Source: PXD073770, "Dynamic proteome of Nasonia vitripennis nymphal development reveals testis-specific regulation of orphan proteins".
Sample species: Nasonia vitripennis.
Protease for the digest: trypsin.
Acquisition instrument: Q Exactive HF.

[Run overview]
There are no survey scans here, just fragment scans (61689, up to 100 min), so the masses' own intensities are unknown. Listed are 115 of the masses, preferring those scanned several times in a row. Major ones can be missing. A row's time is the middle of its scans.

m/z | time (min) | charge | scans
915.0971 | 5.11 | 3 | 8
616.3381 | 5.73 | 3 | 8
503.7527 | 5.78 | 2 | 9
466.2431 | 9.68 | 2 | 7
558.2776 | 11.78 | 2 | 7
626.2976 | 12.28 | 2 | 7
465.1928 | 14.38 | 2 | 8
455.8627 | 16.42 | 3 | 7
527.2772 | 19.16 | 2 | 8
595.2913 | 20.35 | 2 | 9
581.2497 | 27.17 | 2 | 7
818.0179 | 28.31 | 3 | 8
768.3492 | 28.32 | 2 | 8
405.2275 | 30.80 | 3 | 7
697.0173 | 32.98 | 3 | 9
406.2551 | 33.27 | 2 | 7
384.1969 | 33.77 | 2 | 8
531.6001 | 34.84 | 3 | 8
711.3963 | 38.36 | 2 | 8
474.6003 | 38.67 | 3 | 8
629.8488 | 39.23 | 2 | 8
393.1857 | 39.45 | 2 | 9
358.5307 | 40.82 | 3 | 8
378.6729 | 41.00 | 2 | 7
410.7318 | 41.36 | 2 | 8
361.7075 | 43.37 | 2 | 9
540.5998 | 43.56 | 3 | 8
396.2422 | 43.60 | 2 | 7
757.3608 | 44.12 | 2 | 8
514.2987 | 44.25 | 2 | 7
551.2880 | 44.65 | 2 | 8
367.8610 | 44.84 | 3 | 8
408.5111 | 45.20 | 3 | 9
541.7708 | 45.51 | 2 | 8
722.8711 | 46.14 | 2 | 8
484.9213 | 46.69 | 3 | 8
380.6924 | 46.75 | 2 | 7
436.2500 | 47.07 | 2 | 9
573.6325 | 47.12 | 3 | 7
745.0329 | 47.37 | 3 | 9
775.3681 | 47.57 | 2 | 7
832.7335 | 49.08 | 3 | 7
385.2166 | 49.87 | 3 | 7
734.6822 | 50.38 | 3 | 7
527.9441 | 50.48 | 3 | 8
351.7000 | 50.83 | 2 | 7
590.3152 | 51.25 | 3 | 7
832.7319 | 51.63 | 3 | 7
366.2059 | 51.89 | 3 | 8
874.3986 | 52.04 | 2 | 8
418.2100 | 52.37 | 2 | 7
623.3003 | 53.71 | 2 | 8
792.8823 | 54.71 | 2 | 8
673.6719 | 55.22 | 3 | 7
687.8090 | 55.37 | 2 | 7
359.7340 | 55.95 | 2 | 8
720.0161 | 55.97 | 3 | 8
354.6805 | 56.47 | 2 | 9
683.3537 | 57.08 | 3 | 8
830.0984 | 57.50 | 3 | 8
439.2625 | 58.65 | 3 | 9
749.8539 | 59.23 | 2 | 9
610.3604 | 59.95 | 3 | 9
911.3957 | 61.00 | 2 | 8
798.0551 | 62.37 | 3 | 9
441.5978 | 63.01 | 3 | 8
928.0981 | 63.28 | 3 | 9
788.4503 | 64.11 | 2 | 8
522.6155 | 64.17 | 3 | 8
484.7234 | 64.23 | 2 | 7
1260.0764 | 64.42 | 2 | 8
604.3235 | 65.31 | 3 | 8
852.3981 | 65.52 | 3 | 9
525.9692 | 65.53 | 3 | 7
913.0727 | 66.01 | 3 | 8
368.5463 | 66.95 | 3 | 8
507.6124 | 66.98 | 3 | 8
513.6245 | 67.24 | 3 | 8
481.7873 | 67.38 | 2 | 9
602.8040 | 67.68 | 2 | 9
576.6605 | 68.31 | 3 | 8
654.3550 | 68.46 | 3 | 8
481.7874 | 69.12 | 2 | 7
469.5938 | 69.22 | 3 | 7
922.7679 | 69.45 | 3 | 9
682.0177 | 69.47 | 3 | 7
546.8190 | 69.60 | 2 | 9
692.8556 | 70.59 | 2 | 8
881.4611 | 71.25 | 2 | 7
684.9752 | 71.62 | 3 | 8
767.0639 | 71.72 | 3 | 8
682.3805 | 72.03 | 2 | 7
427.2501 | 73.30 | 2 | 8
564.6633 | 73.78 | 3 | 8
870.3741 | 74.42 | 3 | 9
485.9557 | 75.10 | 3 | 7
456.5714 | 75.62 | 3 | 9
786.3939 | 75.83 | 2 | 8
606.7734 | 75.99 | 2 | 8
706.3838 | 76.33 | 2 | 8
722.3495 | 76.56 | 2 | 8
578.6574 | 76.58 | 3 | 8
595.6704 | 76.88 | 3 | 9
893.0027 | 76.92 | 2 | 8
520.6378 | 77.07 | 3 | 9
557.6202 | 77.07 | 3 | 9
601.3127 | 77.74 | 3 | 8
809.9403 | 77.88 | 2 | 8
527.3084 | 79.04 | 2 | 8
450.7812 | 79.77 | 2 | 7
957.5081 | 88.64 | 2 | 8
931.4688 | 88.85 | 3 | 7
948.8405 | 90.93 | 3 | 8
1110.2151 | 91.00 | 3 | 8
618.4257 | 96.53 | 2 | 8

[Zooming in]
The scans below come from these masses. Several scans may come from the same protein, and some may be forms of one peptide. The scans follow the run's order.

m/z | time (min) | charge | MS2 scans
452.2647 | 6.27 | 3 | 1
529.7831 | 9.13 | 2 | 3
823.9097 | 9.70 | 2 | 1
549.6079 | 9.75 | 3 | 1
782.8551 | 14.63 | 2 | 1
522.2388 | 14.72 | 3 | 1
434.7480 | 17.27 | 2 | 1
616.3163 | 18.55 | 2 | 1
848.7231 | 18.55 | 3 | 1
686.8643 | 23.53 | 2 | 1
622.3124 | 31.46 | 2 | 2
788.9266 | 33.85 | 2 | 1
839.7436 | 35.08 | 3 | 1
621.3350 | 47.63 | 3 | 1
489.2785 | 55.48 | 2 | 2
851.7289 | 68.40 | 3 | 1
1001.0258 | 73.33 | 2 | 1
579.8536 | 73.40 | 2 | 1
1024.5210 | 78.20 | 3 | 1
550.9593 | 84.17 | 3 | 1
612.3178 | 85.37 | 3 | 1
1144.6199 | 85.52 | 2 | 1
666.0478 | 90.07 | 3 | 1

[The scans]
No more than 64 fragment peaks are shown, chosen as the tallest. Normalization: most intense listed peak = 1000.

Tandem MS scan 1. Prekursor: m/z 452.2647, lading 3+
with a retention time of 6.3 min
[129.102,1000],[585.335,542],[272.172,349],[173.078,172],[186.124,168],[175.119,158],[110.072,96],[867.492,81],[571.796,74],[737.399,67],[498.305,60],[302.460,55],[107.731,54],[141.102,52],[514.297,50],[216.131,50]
Likeliest peptide: GKSSKPQKLEPR
Est. probability: 0.99
Other candidates: none found
Interpreted peaks: 175.119 (y1); 272.172 (y2); 514.297 (y4); 498.305 (y8^2+); 186.124 (b2); 585.335 (b6)

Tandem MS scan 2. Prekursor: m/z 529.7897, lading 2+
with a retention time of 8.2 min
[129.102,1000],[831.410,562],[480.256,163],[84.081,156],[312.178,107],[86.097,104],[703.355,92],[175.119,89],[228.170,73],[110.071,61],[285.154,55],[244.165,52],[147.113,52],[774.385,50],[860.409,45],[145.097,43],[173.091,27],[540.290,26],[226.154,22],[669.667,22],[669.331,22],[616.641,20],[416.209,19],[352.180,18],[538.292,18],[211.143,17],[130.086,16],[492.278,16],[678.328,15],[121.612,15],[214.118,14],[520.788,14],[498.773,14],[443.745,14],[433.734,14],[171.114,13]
Likeliest peptide: VKGAYVEHR
Est. probability: 0.99
Other candidates: none found
Interpreted peaks: 175.119 (y1); 312.178 (y2); 540.290 (y4); 703.355 (y5); 352.180 (y5^2+); 774.385 (y6); 831.410 (y7); 416.209 (y7^2+); 480.256 (y8^2+); 228.170 (b2); 211.143 (b2-NH3); 433.734 (b8-H2O^2+); 520.788 (parent-H2O^2+); 84.081 (imm. K-NH3); 110.071 (imm. H)

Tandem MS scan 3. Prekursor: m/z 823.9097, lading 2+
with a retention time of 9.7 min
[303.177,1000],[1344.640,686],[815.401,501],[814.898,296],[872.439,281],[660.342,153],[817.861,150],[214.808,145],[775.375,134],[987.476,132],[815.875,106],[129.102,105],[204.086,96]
Likeliest peptide: STTRPLTDDNKDQR
Est. probability: 0.60
Other candidates: none of these [0.40]
Interpreted peaks: 303.177 (y2); 660.342 (y5); 775.375 (y6); 872.439 (b8); 987.476 (b9); 1344.640 (b12); 814.898 (parent-H2O^2+); 815.401 (parent-NH3^2+)

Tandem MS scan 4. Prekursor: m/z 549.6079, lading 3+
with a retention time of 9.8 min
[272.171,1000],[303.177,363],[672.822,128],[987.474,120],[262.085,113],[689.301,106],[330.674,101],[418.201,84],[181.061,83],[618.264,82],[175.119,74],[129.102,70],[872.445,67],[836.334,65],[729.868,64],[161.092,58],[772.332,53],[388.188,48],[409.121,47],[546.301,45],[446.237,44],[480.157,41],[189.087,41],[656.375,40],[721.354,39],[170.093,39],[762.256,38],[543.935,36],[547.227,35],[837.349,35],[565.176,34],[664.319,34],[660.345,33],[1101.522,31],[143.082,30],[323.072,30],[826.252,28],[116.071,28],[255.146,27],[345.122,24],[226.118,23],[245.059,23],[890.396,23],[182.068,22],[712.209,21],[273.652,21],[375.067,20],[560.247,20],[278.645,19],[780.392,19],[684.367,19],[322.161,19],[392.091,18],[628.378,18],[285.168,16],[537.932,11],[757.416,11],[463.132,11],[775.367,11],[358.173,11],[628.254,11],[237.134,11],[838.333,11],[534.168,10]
Likeliest peptide: STTRPLTDDNKDQR
Est. probability: 0.99
Other candidates: none found
Interpreted peaks: 175.119 (y1); 303.177 (y2); 418.201 (y3); 546.301 (y4); 273.652 (y4^2+); 660.345 (y5); 330.674 (y5^2+); 775.367 (y6); 388.188 (y6^2+); 890.396 (y7); 729.868 (y12^2+); 780.392 (y13^2+); 189.087 (b2); 446.237 (b4); 656.375 (b6); 757.416 (b7); 872.445 (b8); 987.474 (b9); 1101.522 (b10); 672.822 (b12^2+); 285.168 (y2-H2O); 322.161 (y5-NH3^2+); 721.354 (y12-NH3^2+); 664.319 (b12-NH3^2+); 161.092 (a2); 628.378 (a6); 543.935 (parent-NH3^3+); 358.173 (internal-DNK)
Further peaks fit a co-eluting peptide: NM[Oxidation]M[Oxidation]AAC[Carbamidomethyl]DPR (2+), giving 262.085 (b2); 272.171 (y2); 409.121 (b3); 480.157 (b4); 547.227 (y4); 618.264 (y5); 689.301 (y6); 826.252 (b7); 836.334 (y7)

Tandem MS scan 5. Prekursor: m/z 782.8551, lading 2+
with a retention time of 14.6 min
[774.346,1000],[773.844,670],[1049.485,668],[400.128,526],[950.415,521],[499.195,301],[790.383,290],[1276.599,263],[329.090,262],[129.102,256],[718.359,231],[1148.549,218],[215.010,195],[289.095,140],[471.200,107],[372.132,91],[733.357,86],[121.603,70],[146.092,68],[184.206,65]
Likeliest peptide: QC[Carbamidomethyl]GAVVC[Carbamidomethyl]GPC[Carbamidomethyl]SNKK
Est. probability: 0.90
Other candidates: none found
Interpreted peaks: 733.357 (y6); 790.383 (y7); 950.415 (y8); 1049.485 (y9); 1148.549 (y10); 1276.599 (y12); 289.095 (b2); 129.102 (y1-H2O); 329.090 (b3-NH3); 400.128 (b4-NH3); 499.195 (b5-NH3); 773.844 (parent-H2O^2+); 774.346 (parent-NH3^2+)

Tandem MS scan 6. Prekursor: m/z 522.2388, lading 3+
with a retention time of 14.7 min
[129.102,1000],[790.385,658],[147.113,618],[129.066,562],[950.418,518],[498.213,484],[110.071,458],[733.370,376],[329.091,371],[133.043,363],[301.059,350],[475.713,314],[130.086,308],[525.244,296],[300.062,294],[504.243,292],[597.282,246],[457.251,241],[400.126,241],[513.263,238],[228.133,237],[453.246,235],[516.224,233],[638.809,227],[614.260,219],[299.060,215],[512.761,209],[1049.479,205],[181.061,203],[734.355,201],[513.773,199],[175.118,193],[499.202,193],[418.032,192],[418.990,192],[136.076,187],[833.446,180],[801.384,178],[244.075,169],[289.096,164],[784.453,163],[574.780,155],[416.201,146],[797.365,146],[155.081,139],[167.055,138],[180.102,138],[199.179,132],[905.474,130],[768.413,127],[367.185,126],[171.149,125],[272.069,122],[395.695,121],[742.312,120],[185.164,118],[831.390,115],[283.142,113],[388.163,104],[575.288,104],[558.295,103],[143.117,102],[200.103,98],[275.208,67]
Same neutral mass as scan 5, at another charge and at about the same time. The peaks in common include scan 5's b2, y6, y7, y8 and y9.
Likeliest peptide: QC[Carbamidomethyl]GAVVC[Carbamidomethyl]GPC[Carbamidomethyl]SNKK
Est. probability: 0.99
Other candidates: none found
Interpreted peaks: 147.113 (y1); 275.208 (y2); 733.370 (y6); 367.185 (y6^2+); 790.385 (y7); 395.695 (y7^2+); 950.418 (y8); 475.713 (y8^2+); 1049.479 (y9); 525.244 (y9^2+); 574.780 (y10^2+); 638.809 (y12^2+); 289.096 (b2); 516.224 (b5); 129.102 (y1-H2O); 130.086 (y1-NH3); 272.069 (b2-NH3); 329.091 (b3-NH3); 400.126 (b4-NH3); 498.213 (b5-H2O); 499.202 (b5-NH3); 597.282 (b6-H2O); 228.133 (internal-GAV); 388.163 (internal-C[Carbamidomethyl]GAV); 133.043 (imm. C(cam))

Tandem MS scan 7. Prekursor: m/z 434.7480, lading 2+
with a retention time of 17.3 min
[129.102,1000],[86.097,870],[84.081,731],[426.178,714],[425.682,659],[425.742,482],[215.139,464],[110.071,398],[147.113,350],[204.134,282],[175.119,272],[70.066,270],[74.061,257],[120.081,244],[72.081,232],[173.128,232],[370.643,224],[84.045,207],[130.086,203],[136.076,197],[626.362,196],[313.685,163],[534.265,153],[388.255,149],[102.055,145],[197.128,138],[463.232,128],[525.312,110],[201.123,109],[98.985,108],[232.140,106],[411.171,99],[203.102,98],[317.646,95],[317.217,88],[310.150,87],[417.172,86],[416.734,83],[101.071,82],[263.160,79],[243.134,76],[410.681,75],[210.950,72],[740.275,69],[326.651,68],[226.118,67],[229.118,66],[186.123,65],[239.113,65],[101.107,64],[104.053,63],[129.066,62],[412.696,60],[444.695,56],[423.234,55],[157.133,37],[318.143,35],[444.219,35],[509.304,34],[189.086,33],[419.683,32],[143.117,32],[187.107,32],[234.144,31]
Likeliest peptide: ELTHALGK
Est. probability: 0.99
Other candidates: none found
Interpreted peaks: 147.113 (y1); 204.134 (y2); 317.217 (y3); 388.255 (y4); 525.312 (y5); 263.160 (y5^2+); 626.362 (y6); 313.685 (y6^2+); 243.134 (b2); 129.102 (y1-H2O); 130.086 (y1-NH3); 186.123 (y2-H2O); 187.107 (y2-NH3); 463.232 (b4-H2O); 534.265 (b5-H2O); 102.055 (a1); 215.139 (a2); 425.742 (parent-H2O^2+); 310.150 (internal-THA); 423.234 (internal-LTHA); 74.061 (imm. T); 84.045 (imm. E-H2O); 84.081 (imm. K-NH3); 86.097 (imm. L/I); 101.107 (imm. K); 110.071 (imm. H)

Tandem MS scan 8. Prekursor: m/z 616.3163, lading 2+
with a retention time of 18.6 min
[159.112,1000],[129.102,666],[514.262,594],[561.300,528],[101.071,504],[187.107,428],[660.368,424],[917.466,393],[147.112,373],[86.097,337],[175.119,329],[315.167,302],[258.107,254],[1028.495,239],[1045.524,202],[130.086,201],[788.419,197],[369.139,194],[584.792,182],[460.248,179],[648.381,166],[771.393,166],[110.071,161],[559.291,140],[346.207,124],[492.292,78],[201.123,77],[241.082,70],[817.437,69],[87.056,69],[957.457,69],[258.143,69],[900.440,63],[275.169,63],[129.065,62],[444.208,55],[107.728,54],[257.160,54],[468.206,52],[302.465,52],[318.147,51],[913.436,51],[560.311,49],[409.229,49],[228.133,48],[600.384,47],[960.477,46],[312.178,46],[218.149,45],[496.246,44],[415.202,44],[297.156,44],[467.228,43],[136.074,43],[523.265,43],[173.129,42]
Likeliest peptide: SVQEQVTNAQK
Est. probability: 0.99
Other candidates: none found
Interpreted peaks: 147.112 (y1); 275.169 (y2); 346.207 (y3); 460.248 (y4); 561.300 (y5); 660.368 (y6); 788.419 (y7); 917.466 (y8); 1045.524 (y9); 523.265 (y9^2+); 187.107 (b2); 315.167 (b3); 444.208 (b4); 957.457 (b9); 129.102 (y1-H2O); 130.086 (y1-NH3); 257.160 (y2-H2O); 258.143 (y2-NH3); 771.393 (y7-NH3); 900.440 (y8-NH3); 1028.495 (y9-NH3); 514.262 (y9-H2O^2+); 297.156 (b3-H2O); 159.112 (a2); 173.129 (internal-VT-CO); 201.123 (internal-VT); 228.133 (internal-VQ); 258.107 (internal-QE); 87.056 (imm. N); 101.071 (imm. Q)

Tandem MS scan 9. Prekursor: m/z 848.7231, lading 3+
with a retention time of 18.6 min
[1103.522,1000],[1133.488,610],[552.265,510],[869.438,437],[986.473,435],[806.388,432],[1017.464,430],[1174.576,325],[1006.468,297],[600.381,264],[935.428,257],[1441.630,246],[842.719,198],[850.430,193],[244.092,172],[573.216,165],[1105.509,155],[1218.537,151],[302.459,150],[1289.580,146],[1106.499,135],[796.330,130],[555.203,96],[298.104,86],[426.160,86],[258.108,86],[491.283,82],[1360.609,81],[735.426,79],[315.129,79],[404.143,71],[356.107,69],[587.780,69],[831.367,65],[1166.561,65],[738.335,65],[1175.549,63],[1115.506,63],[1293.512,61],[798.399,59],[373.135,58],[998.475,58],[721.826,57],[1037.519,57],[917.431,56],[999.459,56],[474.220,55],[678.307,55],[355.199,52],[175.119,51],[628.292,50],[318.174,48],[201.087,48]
Likeliest peptide: EADQEPEKEKADAPAEGEEGSTVK
Est. probability: 0.90
Other candidates: none found
Interpreted peaks: 491.283 (y5); 806.388 (y8); 935.428 (y9); 1006.468 (y10); 1103.522 (y11); 552.265 (y11^2+); 587.780 (y12^2+); 1289.580 (y13); 1360.609 (y14); 986.473 (y19^2+); 201.087 (b2); 573.216 (b5); 628.292 (b11^2+); 1441.630 (b13); 917.431 (y9-H2O); 1106.499 (y21-NH3^2+); 298.104 (b3-H2O); 426.160 (b4-H2O); 555.203 (b5-H2O); 842.719 (parent-H2O^3+); 244.092 (internal-DQ); 258.108 (internal-QE); 315.129 (internal-ADQ); 355.199 (internal-PEK); 373.135 (internal-DQE)

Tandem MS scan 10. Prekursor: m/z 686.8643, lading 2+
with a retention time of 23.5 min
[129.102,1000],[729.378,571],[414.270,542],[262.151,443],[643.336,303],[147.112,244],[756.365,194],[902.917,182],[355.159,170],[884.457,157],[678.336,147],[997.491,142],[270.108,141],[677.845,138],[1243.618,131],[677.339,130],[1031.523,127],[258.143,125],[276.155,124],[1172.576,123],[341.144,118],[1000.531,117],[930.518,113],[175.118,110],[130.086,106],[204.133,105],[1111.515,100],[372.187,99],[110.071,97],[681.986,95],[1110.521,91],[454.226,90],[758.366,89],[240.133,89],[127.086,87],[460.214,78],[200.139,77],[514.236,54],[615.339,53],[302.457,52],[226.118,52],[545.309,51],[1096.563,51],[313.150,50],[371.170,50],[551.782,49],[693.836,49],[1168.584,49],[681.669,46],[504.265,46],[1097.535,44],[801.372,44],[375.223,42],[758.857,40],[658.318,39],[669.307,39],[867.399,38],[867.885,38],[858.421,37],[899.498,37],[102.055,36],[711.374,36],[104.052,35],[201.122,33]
Likeliest peptide: KAGDTGIPQEVEK at M+1
Est. probability: 0.99
Other candidates: none found
Interpreted peaks: 147.112 (y1); 276.155 (y2); 375.223 (y3); 504.265 (y4); 729.378 (y6); 1000.531 (y9); 1172.576 (y11); 1243.618 (y12); 200.139 (b2); 372.187 (b4); 643.336 (b7); 997.491 (b10); 1096.563 (b11); 129.102 (y1-H2O); 130.086 (y1-NH3); 258.143 (y2-H2O); 1097.535 (y10-H2O); 240.133 (b3-NH3); 355.159 (b4-NH3); 677.845 (parent-NH3^2+); 454.226 (internal-PQEV); 102.055 (imm. E)

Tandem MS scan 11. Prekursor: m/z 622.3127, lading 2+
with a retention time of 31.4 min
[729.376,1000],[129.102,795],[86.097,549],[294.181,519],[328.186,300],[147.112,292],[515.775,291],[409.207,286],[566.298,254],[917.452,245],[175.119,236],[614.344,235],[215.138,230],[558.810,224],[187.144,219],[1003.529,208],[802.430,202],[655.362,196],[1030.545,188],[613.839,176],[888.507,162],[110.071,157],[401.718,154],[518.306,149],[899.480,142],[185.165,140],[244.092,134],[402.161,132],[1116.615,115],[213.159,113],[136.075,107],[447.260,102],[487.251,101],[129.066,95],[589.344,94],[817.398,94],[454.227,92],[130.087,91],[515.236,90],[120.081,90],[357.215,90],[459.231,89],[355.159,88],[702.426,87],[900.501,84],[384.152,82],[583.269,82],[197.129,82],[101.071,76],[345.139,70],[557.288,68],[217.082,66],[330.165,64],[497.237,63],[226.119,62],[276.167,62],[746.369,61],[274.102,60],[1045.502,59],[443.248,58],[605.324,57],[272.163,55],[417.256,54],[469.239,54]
Likeliest peptide: AGDTGIPQEVEK
Est. probability: 0.99
Other candidates: none found
Interpreted peaks: 147.112 (y1); 729.376 (y6); 899.480 (y8); 129.066 (b2); 244.092 (b3); 345.139 (b4); 402.161 (b5); 129.102 (y1-H2O); 130.087 (y1-NH3); 357.215 (y3-H2O); 384.152 (b5-H2O); 497.237 (b6-H2O); 101.071 (a2); 274.102 (internal-GDT); 355.159 (internal-PQE); 454.227 (internal-PQEV); 583.269 (internal-PQEVE); 86.097 (imm. L/I)
Further peaks fit a co-eluting peptide: LTLDFHTNKR (2+), giving 175.119 (y1); 215.138 (b2); 417.256 (y3); 443.248 (b4); 518.306 (y4); 655.362 (y5); 802.430 (y6); 917.452 (y7); 1030.545 (y8)

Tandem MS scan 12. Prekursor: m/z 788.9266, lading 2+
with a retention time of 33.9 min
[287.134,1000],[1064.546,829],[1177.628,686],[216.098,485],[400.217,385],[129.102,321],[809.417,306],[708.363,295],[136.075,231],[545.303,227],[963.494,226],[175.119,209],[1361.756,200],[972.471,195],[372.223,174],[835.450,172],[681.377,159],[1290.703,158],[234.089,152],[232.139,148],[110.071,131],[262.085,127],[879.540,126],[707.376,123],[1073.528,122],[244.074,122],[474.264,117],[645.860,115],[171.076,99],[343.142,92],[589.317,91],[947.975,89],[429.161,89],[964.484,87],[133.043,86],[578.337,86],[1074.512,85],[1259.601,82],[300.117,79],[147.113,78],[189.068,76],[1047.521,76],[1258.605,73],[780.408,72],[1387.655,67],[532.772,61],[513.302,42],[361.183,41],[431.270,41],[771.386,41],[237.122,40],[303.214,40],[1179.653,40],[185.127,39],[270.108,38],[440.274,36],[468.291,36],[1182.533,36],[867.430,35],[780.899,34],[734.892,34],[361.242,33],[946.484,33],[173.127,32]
Likeliest peptide: SQAIITQQEFQKR
Est. probability: 0.99
Other candidates: none found
Interpreted peaks: 175.119 (y1); 303.214 (y2); 431.270 (y3); 578.337 (y4); 707.376 (y5); 835.450 (y6); 963.494 (y7); 1064.546 (y8); 532.772 (y8^2+); 1177.628 (y9); 589.317 (y9^2+); 1290.703 (y10); 645.860 (y10^2+); 1361.756 (y11); 681.377 (y11^2+); 216.098 (b2); 287.134 (b3); 400.217 (b4); 513.302 (b5); 1047.521 (y8-NH3); 270.108 (b3-NH3); 372.223 (a4); 780.408 (parent-NH3^2+); 185.127 (internal-AI)

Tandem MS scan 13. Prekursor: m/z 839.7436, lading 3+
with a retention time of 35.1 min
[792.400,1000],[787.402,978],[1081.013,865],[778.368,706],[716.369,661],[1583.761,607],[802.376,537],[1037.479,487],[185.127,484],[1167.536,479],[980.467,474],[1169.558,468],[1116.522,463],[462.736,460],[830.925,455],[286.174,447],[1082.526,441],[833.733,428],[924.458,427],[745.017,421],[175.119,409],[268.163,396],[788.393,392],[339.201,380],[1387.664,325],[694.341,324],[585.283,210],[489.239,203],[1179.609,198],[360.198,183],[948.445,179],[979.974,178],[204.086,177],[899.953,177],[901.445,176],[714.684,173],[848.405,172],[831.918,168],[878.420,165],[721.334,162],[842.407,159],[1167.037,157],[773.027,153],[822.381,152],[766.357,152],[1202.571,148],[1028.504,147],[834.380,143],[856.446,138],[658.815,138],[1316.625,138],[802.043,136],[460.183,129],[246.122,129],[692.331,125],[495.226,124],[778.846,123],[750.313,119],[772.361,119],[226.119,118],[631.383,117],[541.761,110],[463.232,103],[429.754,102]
Likeliest peptide: LATASDC[Carbamidomethyl]SKPVAFSGTHANIENAR
Est. probability: 0.99
Other candidates: none found
Interpreted peaks: 175.119 (y1); 360.198 (y3); 489.239 (y4); 716.369 (y6); 787.402 (y7); 924.458 (y8); 462.736 (y8^2+); 1082.526 (y10); 541.761 (y10^2+); 1169.558 (y11); 585.283 (y11^2+); 1316.625 (y12); 658.815 (y12^2+); 1387.664 (y13); 694.341 (y13^2+); 1583.761 (y15); 792.400 (y15^2+); 856.446 (y16^2+); 899.953 (y17^2+); 979.974 (y18^2+); 1037.479 (y19^2+); 1081.013 (y20^2+); 1116.522 (y21^2+); 1167.037 (y22^2+); 778.368 (y22^3+); 1202.571 (y23^2+); 802.043 (y23^3+); 185.127 (b2); 286.174 (b3); 901.445 (b18^2+); 1028.504 (y19-H2O^2+); 268.163 (b3-H2O); 339.201 (b4-H2O); 833.733 (parent-H2O^3+)

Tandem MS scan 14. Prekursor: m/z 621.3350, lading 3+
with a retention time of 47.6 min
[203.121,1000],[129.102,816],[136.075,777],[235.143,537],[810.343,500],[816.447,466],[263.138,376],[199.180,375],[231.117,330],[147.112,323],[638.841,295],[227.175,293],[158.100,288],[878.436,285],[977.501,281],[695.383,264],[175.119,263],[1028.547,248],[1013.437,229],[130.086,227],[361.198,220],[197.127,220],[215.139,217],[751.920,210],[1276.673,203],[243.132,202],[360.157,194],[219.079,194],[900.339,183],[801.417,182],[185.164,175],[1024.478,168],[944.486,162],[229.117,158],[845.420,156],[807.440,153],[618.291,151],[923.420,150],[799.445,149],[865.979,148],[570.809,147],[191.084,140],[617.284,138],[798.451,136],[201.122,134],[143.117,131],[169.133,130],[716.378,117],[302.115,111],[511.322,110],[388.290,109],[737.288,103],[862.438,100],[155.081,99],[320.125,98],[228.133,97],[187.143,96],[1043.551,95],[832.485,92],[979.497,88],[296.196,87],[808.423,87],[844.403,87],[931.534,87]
Likeliest peptide: not identified

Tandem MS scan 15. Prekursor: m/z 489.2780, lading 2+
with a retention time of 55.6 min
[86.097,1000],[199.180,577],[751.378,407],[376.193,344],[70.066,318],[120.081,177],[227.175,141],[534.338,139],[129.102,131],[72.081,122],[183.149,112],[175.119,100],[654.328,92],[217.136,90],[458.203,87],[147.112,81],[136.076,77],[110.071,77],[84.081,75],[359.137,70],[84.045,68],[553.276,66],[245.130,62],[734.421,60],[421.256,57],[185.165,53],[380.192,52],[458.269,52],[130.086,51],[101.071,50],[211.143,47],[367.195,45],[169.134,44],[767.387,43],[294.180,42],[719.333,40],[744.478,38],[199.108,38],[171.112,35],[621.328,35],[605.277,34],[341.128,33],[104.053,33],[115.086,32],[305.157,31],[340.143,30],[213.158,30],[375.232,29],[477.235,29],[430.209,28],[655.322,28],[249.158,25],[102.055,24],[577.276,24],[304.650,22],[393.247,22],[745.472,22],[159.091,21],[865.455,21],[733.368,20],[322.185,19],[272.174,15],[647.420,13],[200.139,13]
Likeliest peptide: ILPTC[Carbamidomethyl]VFK
Est. probability: 0.99
Other candidates: none found
Interpreted peaks: 147.112 (y1); 294.180 (y2); 393.247 (y3); 553.276 (y4); 654.328 (y5); 751.378 (y6); 376.193 (y6^2+); 227.175 (b2); 129.102 (y1-H2O); 130.086 (y1-NH3); 733.368 (y6-H2O); 199.180 (a2); 171.112 (internal-PT-CO); 183.149 (internal-LP-CO); 199.108 (internal-PT); 211.143 (internal-LP); 341.128 (internal-PTC[Carbamidomethyl]-H2O); 359.137 (internal-PTC[Carbamidomethyl]); 458.203 (internal-PTC[Carbamidomethyl]V); 605.277 (internal-PTC[Carbamidomethyl]VF); 70.066 (imm. P); 72.081 (imm. V); 84.081 (imm. K-NH3); 86.097 (imm. L/I); 120.081 (imm. F)

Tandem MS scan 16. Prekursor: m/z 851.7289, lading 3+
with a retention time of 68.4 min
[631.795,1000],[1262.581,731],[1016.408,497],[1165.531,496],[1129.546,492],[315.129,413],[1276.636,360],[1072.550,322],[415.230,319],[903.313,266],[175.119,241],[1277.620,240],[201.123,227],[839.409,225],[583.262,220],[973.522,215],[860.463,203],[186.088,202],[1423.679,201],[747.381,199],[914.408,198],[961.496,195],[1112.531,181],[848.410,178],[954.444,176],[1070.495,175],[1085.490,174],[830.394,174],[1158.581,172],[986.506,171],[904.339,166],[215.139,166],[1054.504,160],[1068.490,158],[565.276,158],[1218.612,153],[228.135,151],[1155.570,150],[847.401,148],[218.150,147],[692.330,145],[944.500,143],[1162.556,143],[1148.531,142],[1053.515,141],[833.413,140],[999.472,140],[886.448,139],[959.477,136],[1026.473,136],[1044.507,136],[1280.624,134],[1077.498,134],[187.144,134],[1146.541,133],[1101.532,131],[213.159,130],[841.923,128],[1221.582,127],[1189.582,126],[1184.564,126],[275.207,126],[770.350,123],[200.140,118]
Likeliest peptide: no peptide assigned

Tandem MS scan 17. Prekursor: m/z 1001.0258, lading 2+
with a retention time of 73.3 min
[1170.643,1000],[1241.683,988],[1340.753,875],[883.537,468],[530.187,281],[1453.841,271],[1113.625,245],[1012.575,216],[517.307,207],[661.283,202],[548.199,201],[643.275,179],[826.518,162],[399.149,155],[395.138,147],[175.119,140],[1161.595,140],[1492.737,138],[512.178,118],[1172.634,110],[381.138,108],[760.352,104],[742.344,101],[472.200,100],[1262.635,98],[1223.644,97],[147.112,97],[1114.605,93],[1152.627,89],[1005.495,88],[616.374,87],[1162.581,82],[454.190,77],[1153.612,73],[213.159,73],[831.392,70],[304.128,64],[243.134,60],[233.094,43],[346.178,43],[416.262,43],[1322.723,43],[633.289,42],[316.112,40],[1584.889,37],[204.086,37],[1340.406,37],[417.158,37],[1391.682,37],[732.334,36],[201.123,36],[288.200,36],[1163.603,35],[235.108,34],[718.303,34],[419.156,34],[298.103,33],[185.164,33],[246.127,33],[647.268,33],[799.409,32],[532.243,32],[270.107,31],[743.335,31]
Likeliest peptide: EGETMIVAGTEGPIVTQIR
Est. probability: 0.90
Other candidates: none found
Interpreted peaks: 175.119 (y1); 288.200 (y2); 416.262 (y3); 517.307 (y4); 616.374 (y5); 826.518 (y7); 883.537 (y8); 1012.575 (y9); 1113.625 (y10); 1170.643 (y11); 1241.683 (y12); 1340.753 (y13); 1453.841 (y14); 1584.889 (y15); 316.112 (b3); 417.158 (b4); 548.199 (b5); 661.283 (b6); 760.352 (b7); 831.392 (b8); 1152.627 (y11-H2O); 1153.612 (y11-NH3); 1322.723 (y13-H2O); 298.103 (b3-H2O); 399.149 (b4-H2O); 530.187 (b5-H2O); 643.275 (b6-H2O); 742.344 (b7-H2O); 633.289 (a6); 185.164 (internal-IV-CO); 201.123 (internal-VT); 213.159 (internal-IV); 233.094 (internal-TM); 346.178 (internal-TMI); 419.156 (internal-GETM)

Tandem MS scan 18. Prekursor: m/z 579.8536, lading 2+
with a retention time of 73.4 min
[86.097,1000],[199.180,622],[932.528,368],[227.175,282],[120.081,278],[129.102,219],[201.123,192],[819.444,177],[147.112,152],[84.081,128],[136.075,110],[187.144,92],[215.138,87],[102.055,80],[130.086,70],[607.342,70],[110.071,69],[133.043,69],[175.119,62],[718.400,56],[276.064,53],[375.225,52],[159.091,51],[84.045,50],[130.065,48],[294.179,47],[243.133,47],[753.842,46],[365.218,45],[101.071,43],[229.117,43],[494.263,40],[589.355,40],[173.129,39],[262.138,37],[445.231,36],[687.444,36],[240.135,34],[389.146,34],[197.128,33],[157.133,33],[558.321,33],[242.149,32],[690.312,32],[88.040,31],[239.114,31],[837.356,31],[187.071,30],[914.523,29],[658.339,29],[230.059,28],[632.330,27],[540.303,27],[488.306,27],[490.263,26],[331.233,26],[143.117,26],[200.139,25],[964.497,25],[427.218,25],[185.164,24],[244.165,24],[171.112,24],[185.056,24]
Likeliest peptide: LILTETLLDK
Est. probability: 0.99
Other candidates: none found
Interpreted peaks: 147.112 (y1); 262.138 (y2); 375.225 (y3); 488.306 (y4); 589.355 (y5); 718.400 (y6); 819.444 (y7); 932.528 (y8); 227.175 (b2); 129.102 (y1-H2O); 130.086 (y1-NH3); 914.523 (y8-H2O); 199.180 (a2); 187.144 (internal-LT-CO); 197.128 (internal-LT-H2O); 201.123 (internal-LD-CO); 215.138 (internal-LT); 229.117 (internal-LD); 445.231 (internal-LTET); 84.045 (imm. E-H2O); 84.081 (imm. K-NH3); 86.097 (imm. L/I); 88.040 (imm. D); 102.055 (imm. E)

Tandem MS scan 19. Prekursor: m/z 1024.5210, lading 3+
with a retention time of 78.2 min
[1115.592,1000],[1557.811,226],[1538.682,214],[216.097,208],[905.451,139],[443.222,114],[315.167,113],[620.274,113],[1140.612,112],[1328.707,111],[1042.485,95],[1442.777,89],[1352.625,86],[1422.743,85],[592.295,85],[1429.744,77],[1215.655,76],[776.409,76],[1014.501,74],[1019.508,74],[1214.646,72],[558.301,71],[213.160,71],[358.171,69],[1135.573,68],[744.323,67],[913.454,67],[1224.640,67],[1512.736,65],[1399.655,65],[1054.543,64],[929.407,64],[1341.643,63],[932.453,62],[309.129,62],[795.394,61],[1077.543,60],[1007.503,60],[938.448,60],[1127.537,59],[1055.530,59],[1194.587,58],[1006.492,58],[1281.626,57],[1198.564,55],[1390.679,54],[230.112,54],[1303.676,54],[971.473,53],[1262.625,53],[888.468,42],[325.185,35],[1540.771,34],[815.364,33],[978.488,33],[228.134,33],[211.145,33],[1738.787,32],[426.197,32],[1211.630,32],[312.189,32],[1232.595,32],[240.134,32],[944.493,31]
Likeliest peptide: TNVQDGEAGGITQQIGATNVPIEAIQESTK at M+2
Est. probability: 0.99
Other candidates: none found
Interpreted peaks: 592.295 (y5); 776.409 (y7); 905.451 (y8); 1115.592 (y10); 558.301 (y10^2+); 1214.646 (y11); 1328.707 (y12); 1429.744 (y13); 1557.811 (y15); 216.097 (b2); 315.167 (b3); 443.222 (b4); 744.323 (b7); 815.364 (b8); 929.407 (b10); 1042.485 (b11); 1399.655 (b14); 1512.736 (b15); 1540.771 (y15-NH3); 426.197 (b4-NH3); 211.145 (internal-PI); 228.134 (internal-VQ); 230.112 (internal-TQ); 358.171 (internal-TQQ); 1215.655 (y11 iso1)

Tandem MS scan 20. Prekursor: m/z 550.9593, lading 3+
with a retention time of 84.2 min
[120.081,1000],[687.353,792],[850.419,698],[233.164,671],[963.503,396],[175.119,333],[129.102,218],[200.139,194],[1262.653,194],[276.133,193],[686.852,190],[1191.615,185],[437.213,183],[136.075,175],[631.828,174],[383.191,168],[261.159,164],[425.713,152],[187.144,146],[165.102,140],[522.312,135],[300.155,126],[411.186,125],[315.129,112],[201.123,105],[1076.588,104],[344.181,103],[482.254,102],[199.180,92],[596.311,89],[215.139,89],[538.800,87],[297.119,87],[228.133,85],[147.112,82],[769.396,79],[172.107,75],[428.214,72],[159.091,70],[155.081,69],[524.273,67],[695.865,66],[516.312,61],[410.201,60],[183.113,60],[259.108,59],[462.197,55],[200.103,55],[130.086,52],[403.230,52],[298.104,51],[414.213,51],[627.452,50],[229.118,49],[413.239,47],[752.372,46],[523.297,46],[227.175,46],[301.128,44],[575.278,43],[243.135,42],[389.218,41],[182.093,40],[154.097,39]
Likeliest peptide: IFQADIIYHLFDR
Est. probability: 0.99
Other candidates: none found
Interpreted peaks: 175.119 (y1); 437.213 (y3); 687.353 (y5); 344.181 (y5^2+); 850.419 (y6); 425.713 (y6^2+); 963.503 (y7); 482.254 (y7^2+); 1076.588 (y8); 538.800 (y8^2+); 1191.615 (y9); 596.311 (y9^2+); 1262.653 (y10); 631.828 (y10^2+); 769.396 (y12^2+); 261.159 (b2); 389.218 (b3); 575.278 (b5); 686.852 (y11-H2O^2+); 233.164 (a2); 172.107 (internal-QA-CO); 199.180 (internal-II-CO); 200.103 (internal-QA); 201.123 (internal-DI-CO); 227.175 (internal-II); 229.118 (internal-DI); 276.133 (internal-FQ); 300.155 (internal-ADI); 301.128 (internal-YH); 315.129 (internal-QAD); 413.239 (internal-ADII); 414.213 (internal-IYH); 428.214 (internal-QADI); 462.197 (internal-FQAD); 120.081 (imm. F); 136.075 (imm. Y)

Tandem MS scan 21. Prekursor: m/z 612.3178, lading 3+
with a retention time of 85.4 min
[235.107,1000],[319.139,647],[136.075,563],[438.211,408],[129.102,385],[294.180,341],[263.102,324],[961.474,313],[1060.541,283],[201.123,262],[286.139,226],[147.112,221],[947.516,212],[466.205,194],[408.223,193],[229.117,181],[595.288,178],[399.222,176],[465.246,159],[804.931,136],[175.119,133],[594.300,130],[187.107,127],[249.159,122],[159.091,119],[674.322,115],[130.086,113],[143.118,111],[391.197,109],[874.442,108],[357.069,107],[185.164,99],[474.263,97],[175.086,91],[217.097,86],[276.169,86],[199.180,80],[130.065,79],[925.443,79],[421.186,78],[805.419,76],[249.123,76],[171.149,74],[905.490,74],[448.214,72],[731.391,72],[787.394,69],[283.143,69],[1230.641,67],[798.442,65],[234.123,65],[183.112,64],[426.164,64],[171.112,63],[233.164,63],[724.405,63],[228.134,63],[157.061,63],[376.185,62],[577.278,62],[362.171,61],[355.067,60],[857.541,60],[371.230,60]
Likeliest peptide: DFLDLGIVSSIEFNHK at M+1
Est. probability: 0.99
Other candidates: none found
Interpreted peaks: 147.112 (y1); 674.322 (y5); 874.442 (y7); 961.474 (y8); 1060.541 (y9); 1230.641 (y11); 263.102 (b2); 376.185 (b3); 129.102 (y1-H2O); 130.086 (y1-NH3); 235.107 (a2); 286.139 (internal-DLG); 399.222 (internal-LDLG)

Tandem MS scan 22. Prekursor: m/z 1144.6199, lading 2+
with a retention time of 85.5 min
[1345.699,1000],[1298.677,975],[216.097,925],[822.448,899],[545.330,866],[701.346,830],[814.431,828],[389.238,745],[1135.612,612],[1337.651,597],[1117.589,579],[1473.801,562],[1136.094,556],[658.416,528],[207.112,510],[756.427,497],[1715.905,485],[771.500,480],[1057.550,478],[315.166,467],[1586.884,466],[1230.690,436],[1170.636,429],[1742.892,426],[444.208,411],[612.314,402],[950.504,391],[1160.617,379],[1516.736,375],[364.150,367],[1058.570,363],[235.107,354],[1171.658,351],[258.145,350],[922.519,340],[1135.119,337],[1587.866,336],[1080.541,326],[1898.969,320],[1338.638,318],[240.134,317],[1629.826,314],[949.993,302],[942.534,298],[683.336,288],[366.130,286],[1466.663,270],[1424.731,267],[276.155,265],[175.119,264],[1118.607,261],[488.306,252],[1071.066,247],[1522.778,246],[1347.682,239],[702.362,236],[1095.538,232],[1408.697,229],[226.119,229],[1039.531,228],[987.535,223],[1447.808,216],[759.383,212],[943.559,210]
Likeliest peptide: unknown

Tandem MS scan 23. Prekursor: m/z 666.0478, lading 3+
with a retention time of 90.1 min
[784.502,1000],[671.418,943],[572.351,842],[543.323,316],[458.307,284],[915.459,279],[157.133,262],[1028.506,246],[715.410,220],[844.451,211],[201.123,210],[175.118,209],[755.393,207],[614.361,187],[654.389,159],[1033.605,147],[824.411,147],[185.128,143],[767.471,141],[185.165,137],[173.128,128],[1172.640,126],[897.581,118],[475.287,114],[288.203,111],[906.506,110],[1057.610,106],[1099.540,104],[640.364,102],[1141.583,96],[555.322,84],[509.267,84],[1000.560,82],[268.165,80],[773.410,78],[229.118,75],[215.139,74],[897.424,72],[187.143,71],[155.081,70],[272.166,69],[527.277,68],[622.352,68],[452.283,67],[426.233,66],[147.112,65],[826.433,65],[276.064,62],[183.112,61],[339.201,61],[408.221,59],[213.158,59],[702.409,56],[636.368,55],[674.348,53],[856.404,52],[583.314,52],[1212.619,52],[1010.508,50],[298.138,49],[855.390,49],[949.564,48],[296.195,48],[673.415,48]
Likeliest peptide: ALPGLGTTIDC[Carbamidomethyl]ILVNGILR
Est. probability: 0.99
Other candidates: none found
Interpreted peaks: 175.118 (y1); 288.203 (y2); 458.307 (y4); 572.351 (y5); 671.418 (y6); 784.502 (y7); 897.581 (y8); 1057.610 (y9); 1172.640 (y10); 906.506 (y17^2+); 185.128 (b2); 339.201 (b4); 452.283 (b5); 1099.540 (b11); 1212.619 (b12); 555.322 (y5-NH3); 654.389 (y6-NH3); 767.471 (y7-NH3); 157.133 (a2); 155.081 (internal-PG); 185.165 (internal-LV-CO); 187.143 (internal-TI-CO); 201.123 (internal-ID-CO); 213.158 (internal-LV); 215.139 (internal-TI); 229.118 (internal-ID); 268.165 (internal-LPG); 276.064 (internal-DC[Carbamidomethyl]); 426.233 (internal-PGLGT); 527.277 (internal-PGLGTT)
Further peaks fit a co-eluting peptide: QLALEVIVTLAETAPATVR (3+), giving 543.323 (y5); 614.361 (y6); 715.410 (y7); 844.451 (y8)

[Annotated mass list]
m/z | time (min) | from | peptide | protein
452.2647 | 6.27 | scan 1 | GKSSKPQKLEPR | Eukaryotic translation initiation factor 5B (A0A7M7QB88)
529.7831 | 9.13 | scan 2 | VKGAYVEHR | Eukaryotic translation initiation factor 5B (A0A7M7QB88)
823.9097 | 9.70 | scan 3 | STTRPLTDDNKDQR (uncertain) | Pleckstrin homology domain-containing family F member 2 (A0A7M7G723), if the peptide is right
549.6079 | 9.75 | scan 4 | STTRPLTDDNKDQR | Pleckstrin homology domain-containing family F member 2 (A0A7M7G723)
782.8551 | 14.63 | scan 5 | QC[Carbamidomethyl]GAVVC[Carbamidomethyl]GPC[Carbamidomethyl]SNKK | Pleckstrin homology domain-containing family F member 2 (A0A7M7G723)
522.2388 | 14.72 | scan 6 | QC[Carbamidomethyl]GAVVC[Carbamidomethyl]GPC[Carbamidomethyl]SNKK | Pleckstrin homology domain-containing family F member 2 (A0A7M7G723)
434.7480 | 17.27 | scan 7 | ELTHALGK | Eukaryotic translation initiation factor 5B (A0A7M7QB88)
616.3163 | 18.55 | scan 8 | SVQEQVTNAQK | Eukaryotic translation initiation factor 5B (A0A7M7QB88)
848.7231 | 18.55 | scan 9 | EADQEPEKEKADAPAEGEEGSTVK | Eukaryotic translation initiation factor 5B (A0A7M7QB88)
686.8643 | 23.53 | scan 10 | KAGDTGIPQEVEK at M+1 | Eukaryotic translation initiation factor 5B (A0A7M7QB88)
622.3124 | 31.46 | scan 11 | AGDTGIPQEVEK | Eukaryotic translation initiation factor 5B (A0A7M7QB88)
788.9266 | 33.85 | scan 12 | SQAIITQQEFQKR | Eukaryotic translation initiation factor 5B (A0A7M7QB88)
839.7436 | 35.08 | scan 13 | LATASDC[Carbamidomethyl]SKPVAFSGTHANIENAR | C1q-like venom protein (B8Y9E1)
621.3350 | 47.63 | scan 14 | unknown | -
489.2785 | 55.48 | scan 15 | ILPTC[Carbamidomethyl]VFK | Eukaryotic translation initiation factor 5B (A0A7M7QB88)
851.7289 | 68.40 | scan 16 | unknown | -
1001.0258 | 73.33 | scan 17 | EGETMIVAGTEGPIVTQIR | Eukaryotic translation initiation factor 5B (A0A7M7QB88)
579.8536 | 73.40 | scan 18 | LILTETLLDK | C1q-like venom protein (B8Y9E1)
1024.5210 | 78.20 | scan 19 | TNVQDGEAGGITQQIGATNVPIEAIQESTK at M+2 | Eukaryotic translation initiation factor 5B (A0A7M7QB88)
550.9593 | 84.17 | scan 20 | IFQADIIYHLFDR | Eukaryotic translation initiation factor 5B (A0A7M7QB88)
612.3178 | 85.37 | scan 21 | DFLDLGIVSSIEFNHK at M+1 | Eukaryotic translation initiation factor 5B (A0A7M7QB88)
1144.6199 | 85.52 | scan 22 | unknown | -
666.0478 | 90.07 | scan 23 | ALPGLGTTIDC[Carbamidomethyl]ILVNGILR | Eukaryotic translation initiation factor 5B (A0A7M7QB88)

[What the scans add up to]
- Scans 1, 2, 7, 8, 9, 10, 11, 12, 15, 17, 19, 20, 21 and 23: 14 peptides of Eukaryotic translation initiation factor 5B (A0A7M7QB88). These scans cover residues 311-322, 361-371, 384-407, 435-447, 784-813, 908-920, 995-1032, 1045-1053, 1096-1103, 1186-1198, 1226-1233 and 1261-1276 of its 1350 residues.
- Scans 4, 5 and 6: 2 peptides of Pleckstrin homology domain-containing family F member 2 (A0A7M7G723). These scans cover residues 177-190 and 217-230 of its 265 residues. Scan 3 may belong here too.
- Scans 13 and 18: 2 peptides of C1q-like venom protein (100115426, B8Y9E1). These scans cover residues 34-67 of its 160 residues.